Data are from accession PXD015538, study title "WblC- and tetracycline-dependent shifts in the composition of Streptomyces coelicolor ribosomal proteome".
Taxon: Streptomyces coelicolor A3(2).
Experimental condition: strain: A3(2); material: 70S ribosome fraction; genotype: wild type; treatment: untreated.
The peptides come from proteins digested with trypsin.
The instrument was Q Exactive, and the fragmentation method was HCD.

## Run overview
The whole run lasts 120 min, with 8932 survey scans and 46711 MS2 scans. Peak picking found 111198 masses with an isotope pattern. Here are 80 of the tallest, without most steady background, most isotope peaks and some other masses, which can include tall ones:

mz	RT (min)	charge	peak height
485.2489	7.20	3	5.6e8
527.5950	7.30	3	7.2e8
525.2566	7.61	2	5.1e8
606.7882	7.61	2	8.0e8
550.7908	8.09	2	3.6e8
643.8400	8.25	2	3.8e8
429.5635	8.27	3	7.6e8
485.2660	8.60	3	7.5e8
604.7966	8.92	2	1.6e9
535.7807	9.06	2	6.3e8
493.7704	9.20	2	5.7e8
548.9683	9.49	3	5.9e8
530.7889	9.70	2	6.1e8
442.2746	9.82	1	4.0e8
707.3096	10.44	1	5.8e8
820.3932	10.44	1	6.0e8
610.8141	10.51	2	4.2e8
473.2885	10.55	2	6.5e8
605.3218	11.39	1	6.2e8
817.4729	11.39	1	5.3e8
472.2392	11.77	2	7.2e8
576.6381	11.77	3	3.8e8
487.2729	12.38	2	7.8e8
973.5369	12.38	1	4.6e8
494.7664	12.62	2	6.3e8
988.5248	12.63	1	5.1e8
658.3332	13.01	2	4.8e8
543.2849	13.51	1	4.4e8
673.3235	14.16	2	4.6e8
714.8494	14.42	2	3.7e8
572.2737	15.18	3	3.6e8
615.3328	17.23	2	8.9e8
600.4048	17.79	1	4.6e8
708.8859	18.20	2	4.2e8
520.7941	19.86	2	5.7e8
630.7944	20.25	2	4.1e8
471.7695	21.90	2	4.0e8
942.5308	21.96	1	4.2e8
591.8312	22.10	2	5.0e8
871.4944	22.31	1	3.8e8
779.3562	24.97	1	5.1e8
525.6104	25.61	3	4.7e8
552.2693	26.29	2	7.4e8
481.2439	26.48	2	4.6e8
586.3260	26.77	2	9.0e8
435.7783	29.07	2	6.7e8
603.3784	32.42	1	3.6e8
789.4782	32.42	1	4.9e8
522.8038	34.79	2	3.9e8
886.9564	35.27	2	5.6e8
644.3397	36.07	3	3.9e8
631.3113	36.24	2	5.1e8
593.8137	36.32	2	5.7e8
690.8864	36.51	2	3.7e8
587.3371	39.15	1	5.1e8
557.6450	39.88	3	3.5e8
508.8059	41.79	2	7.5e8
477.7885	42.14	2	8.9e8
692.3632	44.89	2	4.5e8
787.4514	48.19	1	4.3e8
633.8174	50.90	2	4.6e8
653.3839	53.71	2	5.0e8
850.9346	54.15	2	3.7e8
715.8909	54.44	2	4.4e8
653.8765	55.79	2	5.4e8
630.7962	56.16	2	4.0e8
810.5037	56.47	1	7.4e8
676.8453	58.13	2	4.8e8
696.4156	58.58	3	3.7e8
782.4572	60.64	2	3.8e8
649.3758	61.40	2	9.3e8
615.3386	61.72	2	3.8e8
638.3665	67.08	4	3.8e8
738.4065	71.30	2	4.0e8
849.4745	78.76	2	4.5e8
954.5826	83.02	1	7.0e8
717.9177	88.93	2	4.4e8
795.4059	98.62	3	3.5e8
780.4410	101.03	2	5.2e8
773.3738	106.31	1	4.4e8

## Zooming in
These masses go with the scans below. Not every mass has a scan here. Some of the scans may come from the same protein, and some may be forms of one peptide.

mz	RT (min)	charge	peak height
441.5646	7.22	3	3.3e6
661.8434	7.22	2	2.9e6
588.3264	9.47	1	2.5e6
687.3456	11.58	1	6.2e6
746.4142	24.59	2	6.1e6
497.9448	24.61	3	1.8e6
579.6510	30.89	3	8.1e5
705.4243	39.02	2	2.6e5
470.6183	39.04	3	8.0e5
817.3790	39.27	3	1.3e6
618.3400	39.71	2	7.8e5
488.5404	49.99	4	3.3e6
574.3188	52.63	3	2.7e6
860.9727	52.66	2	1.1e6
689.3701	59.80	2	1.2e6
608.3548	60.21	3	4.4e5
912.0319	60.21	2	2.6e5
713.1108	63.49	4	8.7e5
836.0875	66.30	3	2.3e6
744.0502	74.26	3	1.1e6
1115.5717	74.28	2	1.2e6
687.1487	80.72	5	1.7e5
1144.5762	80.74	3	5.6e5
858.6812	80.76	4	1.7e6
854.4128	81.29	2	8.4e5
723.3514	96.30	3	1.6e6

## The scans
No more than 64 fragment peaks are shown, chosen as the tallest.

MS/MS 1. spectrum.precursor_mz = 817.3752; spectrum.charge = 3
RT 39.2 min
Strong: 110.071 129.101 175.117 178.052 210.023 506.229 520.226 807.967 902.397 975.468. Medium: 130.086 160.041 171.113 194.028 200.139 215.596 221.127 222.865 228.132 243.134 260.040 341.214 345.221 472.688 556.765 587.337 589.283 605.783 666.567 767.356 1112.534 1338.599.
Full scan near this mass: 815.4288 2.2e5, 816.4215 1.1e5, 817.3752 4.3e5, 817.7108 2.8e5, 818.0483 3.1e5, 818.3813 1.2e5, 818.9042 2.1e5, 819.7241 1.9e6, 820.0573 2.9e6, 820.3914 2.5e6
Marked peaks:
mz,ion
175.117,y1 +R
345.221,y3 +IG
589.283,y5 +DE
975.468,y9
1112.534,y10 +H
556.765,y10^2+
902.397,b7
520.226,b8^2+ +H
1338.599,b11 +VAE
171.113,int VA
243.134,int EL
110.071,imm(H)
Sequence: IC[+57.0215]RDELDHVAEHGLTDDEIGR
Assignment confidence: strong, 90%

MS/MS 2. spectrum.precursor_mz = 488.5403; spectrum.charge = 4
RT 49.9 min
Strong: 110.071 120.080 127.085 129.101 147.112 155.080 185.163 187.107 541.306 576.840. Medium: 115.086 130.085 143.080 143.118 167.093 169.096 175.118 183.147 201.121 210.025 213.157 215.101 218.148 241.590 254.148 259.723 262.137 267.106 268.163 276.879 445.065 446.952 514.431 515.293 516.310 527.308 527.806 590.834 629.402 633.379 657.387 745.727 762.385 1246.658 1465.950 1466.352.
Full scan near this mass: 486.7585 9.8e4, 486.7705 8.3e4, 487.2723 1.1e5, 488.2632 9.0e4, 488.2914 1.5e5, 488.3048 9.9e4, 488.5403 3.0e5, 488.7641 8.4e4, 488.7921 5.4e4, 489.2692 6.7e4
Marked peaks:
mz,ion
147.112,y1 +K
262.137,y2 +D
657.387,y6
215.101,b2 +DV
541.306,b5 +LGR
590.834,b11^2+
129.101,y1-18
130.085,y1-17
187.107,a2
268.163,int IGP
Sequence: DVLGRRPSLSVIGPLKDK with an M+1 precursor
Assignment confidence: strong, 90%

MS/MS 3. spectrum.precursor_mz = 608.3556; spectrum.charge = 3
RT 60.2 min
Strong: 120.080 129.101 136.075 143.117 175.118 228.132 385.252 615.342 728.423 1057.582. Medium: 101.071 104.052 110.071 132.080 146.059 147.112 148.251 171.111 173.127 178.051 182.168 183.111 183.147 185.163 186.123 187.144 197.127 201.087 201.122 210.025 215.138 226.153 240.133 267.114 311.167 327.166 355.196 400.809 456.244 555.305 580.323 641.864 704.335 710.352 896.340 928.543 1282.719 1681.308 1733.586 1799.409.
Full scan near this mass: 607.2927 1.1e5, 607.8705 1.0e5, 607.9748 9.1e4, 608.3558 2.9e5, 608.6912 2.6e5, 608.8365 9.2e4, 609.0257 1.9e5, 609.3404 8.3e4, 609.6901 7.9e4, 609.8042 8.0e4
Marked peaks:
mz,ion
175.118,y1 +R
385.252,y3 +PI
615.342,y5 +TE
728.423,y6 +L
928.543,y8 +TV
1057.582,y9 +E
1282.719,y11 +PK
641.864,y11^2+
228.132,b3 +AGV
101.071,a2
355.196,int PKE
456.244,int PKET
555.305,int PKETV
Sequence: AGVITVPKETVLTEPIR
Assignment confidence: very strong, 99%

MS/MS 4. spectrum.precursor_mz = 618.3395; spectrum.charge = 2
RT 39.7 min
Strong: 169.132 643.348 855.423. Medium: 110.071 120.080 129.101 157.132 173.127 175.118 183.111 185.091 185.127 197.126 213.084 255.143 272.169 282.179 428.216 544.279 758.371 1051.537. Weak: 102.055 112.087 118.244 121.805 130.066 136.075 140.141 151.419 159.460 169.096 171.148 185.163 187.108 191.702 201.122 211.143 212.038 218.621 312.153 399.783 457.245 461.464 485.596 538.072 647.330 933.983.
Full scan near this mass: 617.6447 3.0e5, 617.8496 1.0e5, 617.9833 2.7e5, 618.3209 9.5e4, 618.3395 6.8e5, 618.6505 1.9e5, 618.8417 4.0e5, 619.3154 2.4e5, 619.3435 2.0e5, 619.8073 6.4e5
Marked peaks:
mz,ion
175.118,y1 +R
272.169,y2 +P
457.245,y4 +GQ
544.279,y5 +S
643.348,y6 +V
758.371,y7 +D
855.423,y8 +P
428.216,y8^2+
1051.537,y10 +PV
185.127,b2 +AL
282.179,b3 +P
255.143,y2-17
157.132,a2
169.096,int VS-18
169.132,int PV-28
185.091,int PD-28
187.108,int VS
197.126,int PV
211.143,int LP
213.084,int PD
312.153,int VPD
112.087,imm(R-17)
Sequence: ALPVPDVSGQPR
Assignment confidence: very strong, 99%

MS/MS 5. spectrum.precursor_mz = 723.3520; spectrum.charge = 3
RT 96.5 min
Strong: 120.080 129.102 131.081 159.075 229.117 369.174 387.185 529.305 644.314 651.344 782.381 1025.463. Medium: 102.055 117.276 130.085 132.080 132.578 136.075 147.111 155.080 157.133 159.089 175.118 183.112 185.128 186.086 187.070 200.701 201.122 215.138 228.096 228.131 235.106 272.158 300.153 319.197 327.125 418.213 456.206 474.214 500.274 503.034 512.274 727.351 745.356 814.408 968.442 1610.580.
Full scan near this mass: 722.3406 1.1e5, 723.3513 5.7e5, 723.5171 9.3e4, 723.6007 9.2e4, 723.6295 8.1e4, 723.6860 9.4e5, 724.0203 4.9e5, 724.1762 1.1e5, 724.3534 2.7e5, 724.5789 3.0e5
Marked peaks:
mz,ion
147.111,y1 +K
319.197,y3 +TA
651.344,y6 +NAF
782.381,y7 +M
968.442,y9 +GE
1025.463,y10 +G
159.075,b2 +SA
272.158,b3 +L
387.185,b4 +D
500.274,b5 +I
129.102,y1-18
130.085,y1-17
201.122,y2-17
369.174,b4-18
727.351,b8-18
131.081,a2
157.133,int AL-28
185.128,int AL
186.086,int NA
187.070,int DA
228.131,int AVG
229.117,int LD
300.153,int ALD
102.055,imm(E)
120.080,imm(F)
Sequence: SALDISSAIDAVGGEMNAFTAK
Assignment confidence: strong, 90%

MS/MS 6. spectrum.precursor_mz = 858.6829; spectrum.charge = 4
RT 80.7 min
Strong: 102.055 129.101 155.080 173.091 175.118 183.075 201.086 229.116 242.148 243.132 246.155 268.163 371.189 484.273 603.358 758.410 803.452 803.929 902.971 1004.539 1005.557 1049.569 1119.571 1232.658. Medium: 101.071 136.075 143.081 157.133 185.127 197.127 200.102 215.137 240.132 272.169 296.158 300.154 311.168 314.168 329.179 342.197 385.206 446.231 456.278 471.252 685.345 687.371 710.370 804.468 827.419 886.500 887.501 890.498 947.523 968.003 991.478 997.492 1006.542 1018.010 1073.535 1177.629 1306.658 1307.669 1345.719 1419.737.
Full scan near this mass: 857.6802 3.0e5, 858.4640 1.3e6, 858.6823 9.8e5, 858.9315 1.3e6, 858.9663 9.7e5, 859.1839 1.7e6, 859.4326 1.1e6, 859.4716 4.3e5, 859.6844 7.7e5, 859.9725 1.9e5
Marked peaks:
mz,ion
175.118,y1 +R
246.155,y2 +A
446.231,y4 +AE
687.371,y6 +QL
758.410,y7 +A
886.500,y8 +K
1049.569,y9 +Y
1177.629,y10 +Q
1306.658,y11 +E
1419.737,y12 +L
710.370,y12^2+
902.971,y16^2+
1018.010,y18^2+ +TE
201.086,b2 +EA
314.168,b3 +I
371.189,y7-17^2+
1073.535,y19-17^2+
183.075,b2-18
296.158,b3-18
102.055,a1
173.091,a2
300.154,int IEG
311.168,int EKA-18
329.179,int EKA
342.197,int VLE
385.206,int LAEA
101.071,imm(Q)
136.075,imm(Y)
887.501,y8 isotope
1307.669,y11 isotope
Sequence: EAIEGGIEKAEAAQTEAQSVLEQYKAQLAEAR
Assignment confidence: strong, 90%
Likely interfering peptide: AAVELLDGGSTVPFIAR [z=2] - b2 143.081, b3 242.148, b5 484.273, y5 603.358, y8 890.498, y9 947.523, y10 1004.539, y11 1119.571, y12 1232.658

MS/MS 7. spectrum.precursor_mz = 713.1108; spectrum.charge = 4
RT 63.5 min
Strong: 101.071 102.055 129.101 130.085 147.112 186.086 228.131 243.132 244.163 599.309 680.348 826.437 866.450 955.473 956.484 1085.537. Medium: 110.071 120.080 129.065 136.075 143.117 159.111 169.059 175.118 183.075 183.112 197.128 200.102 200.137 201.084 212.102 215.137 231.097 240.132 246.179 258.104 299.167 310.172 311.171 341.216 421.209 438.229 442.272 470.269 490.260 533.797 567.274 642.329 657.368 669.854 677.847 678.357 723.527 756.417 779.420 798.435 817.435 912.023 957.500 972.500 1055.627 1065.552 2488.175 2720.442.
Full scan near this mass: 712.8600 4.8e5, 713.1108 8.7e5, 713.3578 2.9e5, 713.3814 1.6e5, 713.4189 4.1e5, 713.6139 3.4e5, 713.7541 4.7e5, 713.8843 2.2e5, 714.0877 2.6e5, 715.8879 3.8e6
Marked peaks:
mz,ion
147.112,y1 +K
310.172,y2 +Y
438.229,y3 +Q
567.274,y4 +E
680.348,y5 +L
779.420,y6 +V
866.450,y7 +S
1065.552,y9 +AQ
470.269,b4
599.309,b5 +E
826.437,b8 +GGI
955.473,b9 +E
642.329,b12^2+ +KAE
677.847,b13^2+ +A
129.101,y1-18
130.085,y1-17
421.209,y3-17
442.272,a4
798.435,a8
228.131,int GGI
101.071,imm(Q)
102.055,imm(E)
136.075,imm(Y)
956.484,b9 isotope
Sequence: REAIEGGIEKAEAAQTEAQSVLEQYK with an M+1 precursor
Assignment confidence: strong, 95%

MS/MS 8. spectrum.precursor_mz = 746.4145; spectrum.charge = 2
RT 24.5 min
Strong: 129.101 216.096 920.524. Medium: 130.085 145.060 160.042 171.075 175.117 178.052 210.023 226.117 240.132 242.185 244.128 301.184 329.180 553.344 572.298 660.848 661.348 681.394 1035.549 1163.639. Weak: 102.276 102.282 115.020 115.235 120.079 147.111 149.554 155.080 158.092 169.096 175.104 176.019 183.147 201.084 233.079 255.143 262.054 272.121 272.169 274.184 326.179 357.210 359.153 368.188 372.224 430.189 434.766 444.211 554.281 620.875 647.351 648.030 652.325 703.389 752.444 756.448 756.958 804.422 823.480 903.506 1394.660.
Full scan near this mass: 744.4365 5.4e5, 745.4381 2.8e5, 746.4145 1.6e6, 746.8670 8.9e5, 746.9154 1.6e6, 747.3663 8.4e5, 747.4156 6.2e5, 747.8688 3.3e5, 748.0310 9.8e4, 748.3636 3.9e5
Marked peaks:
mz,ion
175.117,y1 +R
272.169,y2 +P
553.344,y5 +PLA
681.394,y6 +Q
752.444,y7 +A
823.480,y8 +A
920.524,y9 +P
1035.549,y10 +D
1163.639,y11 +K
145.060,b2 +SG
216.096,b3 +A
329.180,b4 +L
572.298,b6 +KD
158.092,y1-17
255.143,y2-17
326.179,y3-17
903.506,y9-17
554.281,b6-18
652.325,b7-17
301.184,a4
169.096,int PA
226.117,int QP
240.132,int PAA
242.185,int LK
244.128,int KD
357.210,int LKD
368.188,int PAAQ
Sequence: SGALKDPAAQPLAPR
Assignment confidence: very strong, 99%

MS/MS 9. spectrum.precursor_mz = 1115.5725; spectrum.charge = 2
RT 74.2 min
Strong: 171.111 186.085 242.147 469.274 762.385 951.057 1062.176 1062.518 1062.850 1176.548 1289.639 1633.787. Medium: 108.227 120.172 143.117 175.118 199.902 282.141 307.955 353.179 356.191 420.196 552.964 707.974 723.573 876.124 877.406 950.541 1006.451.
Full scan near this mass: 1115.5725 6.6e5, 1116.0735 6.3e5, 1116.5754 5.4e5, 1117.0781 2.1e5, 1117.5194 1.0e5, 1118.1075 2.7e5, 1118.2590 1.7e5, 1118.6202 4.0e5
Marked peaks:
mz,ion
175.118,y1 +R
420.196,y3 +MN
762.385,y7
877.406,y8 +D
1006.451,y9 +E
1176.548,y11 +GL
1289.639,y12 +L
1633.787,y16
171.111,b2 +AV
356.191,b4 +GQ
469.274,b5 +L
143.117,a2
186.085,int GQ
242.147,int QL
Sequence: AVGQLQGSTVLGLEDTGALMNR
Assignment confidence: strong, 90%

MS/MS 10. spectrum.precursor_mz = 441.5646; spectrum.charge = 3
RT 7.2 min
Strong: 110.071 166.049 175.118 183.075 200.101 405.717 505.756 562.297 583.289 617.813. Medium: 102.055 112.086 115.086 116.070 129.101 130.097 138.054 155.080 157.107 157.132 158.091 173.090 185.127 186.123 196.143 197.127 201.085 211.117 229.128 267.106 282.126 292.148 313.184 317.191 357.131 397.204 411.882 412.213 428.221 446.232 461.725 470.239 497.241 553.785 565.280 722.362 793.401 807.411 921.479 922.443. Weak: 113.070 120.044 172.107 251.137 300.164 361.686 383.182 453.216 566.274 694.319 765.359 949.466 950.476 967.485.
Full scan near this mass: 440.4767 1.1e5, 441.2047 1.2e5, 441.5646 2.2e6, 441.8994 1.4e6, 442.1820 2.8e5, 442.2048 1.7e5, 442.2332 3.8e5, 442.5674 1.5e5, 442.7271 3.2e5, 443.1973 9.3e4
Marked peaks:
mz,ion
175.118,y1 +R
317.191,y3 +AA
446.232,y4 +E
583.289,y5 +H
292.148,y5^2+
405.717,y7^2+ +AR
470.239,y8^2+ +E
505.756,y9^2+ +A
562.297,y10^2+ +L
200.101,b2 +AQ
313.184,b3 +L
157.107,y1-18
158.091,y1-17
229.128,y2-17
300.164,y3-17
428.221,y4-18
565.280,y5-18
722.362,y6-17
361.686,y6-17^2+
793.401,y7-17
397.204,y7-17^2+
922.443,y8-17
461.725,y8-17^2+
497.241,y9-17^2+
553.785,y10-17^2+
617.813,y11-17^2+
183.075,b2-17
172.107,a2
157.132,int LA-28
173.090,int AE-28
185.127,int LA
201.085,int AE
267.106,int HE
102.055,imm(E)
110.071,imm(H)
112.086,imm(R-17)
Sequence: AQLAEARHEAAR
Assignment confidence: very strong, 99%

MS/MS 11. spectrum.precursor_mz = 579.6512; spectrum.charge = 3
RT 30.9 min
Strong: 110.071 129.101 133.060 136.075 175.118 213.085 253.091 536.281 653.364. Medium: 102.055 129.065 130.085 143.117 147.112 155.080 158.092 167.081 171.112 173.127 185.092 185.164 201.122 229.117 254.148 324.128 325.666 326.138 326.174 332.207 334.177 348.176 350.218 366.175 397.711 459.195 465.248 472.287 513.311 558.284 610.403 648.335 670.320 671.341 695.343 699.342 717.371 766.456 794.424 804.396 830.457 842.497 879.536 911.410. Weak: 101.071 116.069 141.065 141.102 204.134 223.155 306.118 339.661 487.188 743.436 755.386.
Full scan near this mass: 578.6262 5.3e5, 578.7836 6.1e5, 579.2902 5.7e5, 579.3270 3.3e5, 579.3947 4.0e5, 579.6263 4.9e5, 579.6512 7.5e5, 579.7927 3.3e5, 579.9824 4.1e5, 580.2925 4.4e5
Marked peaks:
mz,ion
175.118,y1 +R
513.311,y5
717.371,y7 +GM[+15.9949]
830.457,y8 +L
558.284,b5
695.343,b6 +H
348.176,b6^2+
794.424,b7 +V
397.711,b7^2+
158.092,y1-17
766.456,y8-64
879.536,y9-64
339.661,b6-17^2+
350.218,int HVI
101.071,imm(Q)
102.055,imm(E)
110.071,imm(H)
Sequence: KTEQAHVILGM[+15.9949]PGLAR
Assignment confidence: strong, 90%

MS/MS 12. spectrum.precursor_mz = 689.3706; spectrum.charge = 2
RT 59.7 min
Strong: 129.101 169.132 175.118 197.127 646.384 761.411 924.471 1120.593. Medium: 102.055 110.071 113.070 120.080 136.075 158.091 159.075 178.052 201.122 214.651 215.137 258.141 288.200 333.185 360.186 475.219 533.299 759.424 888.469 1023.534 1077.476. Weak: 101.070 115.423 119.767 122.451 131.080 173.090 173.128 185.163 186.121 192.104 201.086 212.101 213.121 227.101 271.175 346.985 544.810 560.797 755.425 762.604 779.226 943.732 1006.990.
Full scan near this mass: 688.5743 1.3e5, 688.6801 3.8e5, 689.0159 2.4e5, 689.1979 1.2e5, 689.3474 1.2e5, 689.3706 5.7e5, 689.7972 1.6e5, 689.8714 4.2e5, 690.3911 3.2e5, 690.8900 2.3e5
Marked peaks:
mz,ion
175.118,y1 +R
333.185,y3 +SA
533.299,y5 +SL
646.384,y6 +I
761.411,y7 +D
924.471,y8 +Y
1023.534,y9 +V
1120.593,y10 +P
560.797,y10^2+
159.075,b2 +TG
258.141,b3 +V
158.091,y1-17
131.080,a2
169.132,int VP-28
173.128,int IS-28
197.127,int VP
201.122,int IS
360.186,int PVY
475.219,int PVYD
136.075,imm(Y)
Sequence: TGVPVYDISLSAR
Assignment confidence: very strong, 99%

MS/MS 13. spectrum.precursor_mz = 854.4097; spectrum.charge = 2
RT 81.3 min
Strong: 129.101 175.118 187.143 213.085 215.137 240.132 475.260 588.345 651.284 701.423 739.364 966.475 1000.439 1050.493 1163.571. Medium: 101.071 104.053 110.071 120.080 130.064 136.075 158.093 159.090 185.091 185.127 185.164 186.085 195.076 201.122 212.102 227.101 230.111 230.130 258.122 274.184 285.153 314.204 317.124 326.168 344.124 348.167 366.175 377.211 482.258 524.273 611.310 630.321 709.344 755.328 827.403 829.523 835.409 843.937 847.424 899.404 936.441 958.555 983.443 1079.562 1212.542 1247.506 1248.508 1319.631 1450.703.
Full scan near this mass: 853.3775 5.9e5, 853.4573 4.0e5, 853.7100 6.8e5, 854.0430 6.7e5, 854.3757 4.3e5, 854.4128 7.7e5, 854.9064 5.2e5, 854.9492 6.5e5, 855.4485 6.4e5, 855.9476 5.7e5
Marked peaks:
mz,ion
175.118,y1 +R
651.284,y7
835.409,y9 +AL
936.441,y10 +T
1050.493,y11 +N
1163.571,y12 +L
1450.703,y15 +MGV
258.122,b2 +WA
158.093,y1-17
230.130,a2
285.153,int LGGG
104.053,imm(M)
159.090,imm(W)
Sequence: WAMGVLNTALGGGMSSR
Assignment confidence: strong, 90%

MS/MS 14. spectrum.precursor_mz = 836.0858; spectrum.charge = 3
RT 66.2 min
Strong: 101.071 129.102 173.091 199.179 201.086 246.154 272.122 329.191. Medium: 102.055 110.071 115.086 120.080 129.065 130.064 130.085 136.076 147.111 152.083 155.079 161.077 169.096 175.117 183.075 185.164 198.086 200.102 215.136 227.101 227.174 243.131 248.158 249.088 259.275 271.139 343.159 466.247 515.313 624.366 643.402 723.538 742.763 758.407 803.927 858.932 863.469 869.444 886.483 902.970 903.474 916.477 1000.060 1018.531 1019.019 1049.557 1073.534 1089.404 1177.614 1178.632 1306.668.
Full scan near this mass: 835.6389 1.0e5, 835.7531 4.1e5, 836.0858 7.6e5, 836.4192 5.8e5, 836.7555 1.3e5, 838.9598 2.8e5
Marked peaks:
mz,ion
175.117,y1 +R
246.154,y2 +A
758.407,y7
1049.557,y9 +YK
1177.614,y10 +Q
1306.668,y11 +E
902.970,y16^2+
201.086,b2 +AE
272.122,b3 +A
343.159,b4 +A
858.932,y15-17^2+
1073.534,y19-17^2+
183.075,b2-18
173.091,a2
271.139,int AAQ
101.071,imm(Q)
102.055,imm(E)
136.076,imm(Y)
903.474,y16^2+ isotope
Sequence: AEAAQTEAQSVLEQYKAQLAEAR with an M+1 precursor
Assignment confidence: strong, 90%

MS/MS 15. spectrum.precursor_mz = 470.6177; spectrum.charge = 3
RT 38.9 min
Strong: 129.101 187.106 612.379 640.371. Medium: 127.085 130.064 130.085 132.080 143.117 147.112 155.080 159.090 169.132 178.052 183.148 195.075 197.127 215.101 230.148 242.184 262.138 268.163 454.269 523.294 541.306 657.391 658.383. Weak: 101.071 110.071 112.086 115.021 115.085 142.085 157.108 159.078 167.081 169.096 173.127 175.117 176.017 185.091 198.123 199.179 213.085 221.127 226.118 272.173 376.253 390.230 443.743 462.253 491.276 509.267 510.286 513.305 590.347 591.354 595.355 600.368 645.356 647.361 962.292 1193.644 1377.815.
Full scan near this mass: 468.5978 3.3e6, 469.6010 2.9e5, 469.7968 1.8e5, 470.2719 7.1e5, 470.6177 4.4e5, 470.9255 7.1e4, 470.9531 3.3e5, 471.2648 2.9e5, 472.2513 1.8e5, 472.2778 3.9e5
Marked peaks:
mz,ion
147.112,y1 +K
262.138,y2 +D
390.230,y3 +K
600.368,y5 +PL
657.391,y6 +G
454.269,b4
541.306,b5 +S
640.371,b6 +V
129.101,y1-18
130.085,y1-17
187.106,y3-17^2+
523.294,b5-18
612.379,a6
268.163,int IGP
112.086,imm(R-17)
Sequence: RPSLSVIGPLKDK
Assignment confidence: very strong, 99%

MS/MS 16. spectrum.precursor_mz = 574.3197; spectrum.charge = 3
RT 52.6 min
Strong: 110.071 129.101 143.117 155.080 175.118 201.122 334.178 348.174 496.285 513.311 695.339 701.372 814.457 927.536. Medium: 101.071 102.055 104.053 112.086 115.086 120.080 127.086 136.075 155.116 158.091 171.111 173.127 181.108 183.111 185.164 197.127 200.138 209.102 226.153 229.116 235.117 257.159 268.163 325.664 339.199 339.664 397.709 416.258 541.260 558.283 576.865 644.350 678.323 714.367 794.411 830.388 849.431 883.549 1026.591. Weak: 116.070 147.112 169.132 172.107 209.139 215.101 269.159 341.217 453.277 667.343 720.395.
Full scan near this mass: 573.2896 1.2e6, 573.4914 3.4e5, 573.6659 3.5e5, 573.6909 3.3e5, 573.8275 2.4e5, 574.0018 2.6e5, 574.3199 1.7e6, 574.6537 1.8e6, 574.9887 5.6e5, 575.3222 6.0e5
Compared with scan 11, this peptide measures about 15.99 Da lighter. Recurring here: scan 11's b5, b6, b6^2+, b7, b7^2+, y1 and y5. Shifted by that mass: that scan's y7 to 701.372, y8 to 814.457.
Marked peaks:
mz,ion
175.118,y1 +R
416.258,y4 +GLA
513.311,y5 +P
257.159,y5^2+
644.350,y6 +M
701.372,y7 +G
814.457,y8 +L
927.536,y9 +I
558.283,b5
695.339,b6 +H
348.174,b6^2+
794.411,b7 +V
397.709,b7^2+
158.091,y1-17
496.285,y5-17
541.260,b5-17
339.664,b6-17^2+
667.343,a6
127.086,int PG-28
143.117,int LG-28
155.080,int PG
171.111,int LG
181.108,int AH-28
209.102,int AH
268.163,int PGL
339.199,int PGLA
101.071,imm(Q)
102.055,imm(E)
104.053,imm(M)
110.071,imm(H)
112.086,imm(R-17)
Sequence: KTEQAHVILGMPGLAR
Assignment confidence: very strong, 99%

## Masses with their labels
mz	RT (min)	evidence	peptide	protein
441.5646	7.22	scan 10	AQLAEARHEAAR	atpF
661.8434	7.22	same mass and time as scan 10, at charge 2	AQLAEARHEAAR	atpF
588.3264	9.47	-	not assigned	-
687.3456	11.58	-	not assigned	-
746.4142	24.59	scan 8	SGALKDPAAQPLAPR	SCO5738
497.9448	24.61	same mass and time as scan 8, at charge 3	SGALKDPAAQPLAPR	SCO5738
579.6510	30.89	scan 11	KTEQAHVILGM[+15.9949]PGLAR	SCO5738
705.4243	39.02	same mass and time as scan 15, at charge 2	RPSLSVIGPLKDK	SCO5738
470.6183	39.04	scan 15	RPSLSVIGPLKDK	SCO5738
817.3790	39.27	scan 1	IC[+57.0215]RDELDHVAEHGLTDDEIGR	SCO5738
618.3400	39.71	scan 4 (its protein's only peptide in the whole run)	ALPVPDVSGQPR	aspS (rests on one peptide)
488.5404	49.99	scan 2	DVLGRRPSLSVIGPLKDK with an M+1 precursor	SCO5738
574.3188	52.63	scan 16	KTEQAHVILGMPGLAR	SCO5738
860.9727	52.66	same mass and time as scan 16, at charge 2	KTEQAHVILGMPGLAR	SCO5738
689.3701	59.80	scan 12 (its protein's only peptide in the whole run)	TGVPVYDISLSAR	ATP-binding protein (Q9AD86) (rests on one peptide)
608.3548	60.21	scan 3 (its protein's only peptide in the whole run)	AGVITVPKETVLTEPIR	SUF system FeS cluster assembly SufBD core domain-containing protein (Q9XAD2) (rests on one peptide)
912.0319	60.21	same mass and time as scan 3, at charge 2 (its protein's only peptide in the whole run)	AGVITVPKETVLTEPIR	SUF system FeS cluster assembly SufBD core domain-containing protein (Q9XAD2) (rests on one peptide)
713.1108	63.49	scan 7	REAIEGGIEKAEAAQTEAQSVLEQYK with an M+1 precursor	atpF
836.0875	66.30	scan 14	AEAAQTEAQSVLEQYKAQLAEAR with an M+1 precursor	atpF
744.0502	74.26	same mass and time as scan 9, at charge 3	AVGQLQGSTVLGLEDTGALMNR	SCO5738
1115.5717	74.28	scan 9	AVGQLQGSTVLGLEDTGALMNR	SCO5738
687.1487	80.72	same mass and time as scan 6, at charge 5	EAIEGGIEKAEAAQTEAQSVLEQYKAQLAEAR	atpF
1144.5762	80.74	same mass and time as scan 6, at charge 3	EAIEGGIEKAEAAQTEAQSVLEQYKAQLAEAR	atpF
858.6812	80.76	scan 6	EAIEGGIEKAEAAQTEAQSVLEQYKAQLAEAR	atpF
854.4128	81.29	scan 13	WAMGVLNTALGGGMSSR	SCO5738
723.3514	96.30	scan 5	SALDISSAIDAVGGEMNAFTAK	SCO5738

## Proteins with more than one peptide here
- Scans 1, 2, 5, 8, 9, 11, 13, 15 and 16: 8 peptides of Uncharacterized zinc protease SCO5738 (SCO5738, O86835). These scans cover residues 93-114, 241-255, 273-288, 294-310, 355-397 and 432-449 of its 459 residues.
- Scans 6, 7, 10 and 14: 4 peptides of ATP synthase subunit b (atpF, Q9K4D7). These scans cover residues 53-90 of its 184 residues.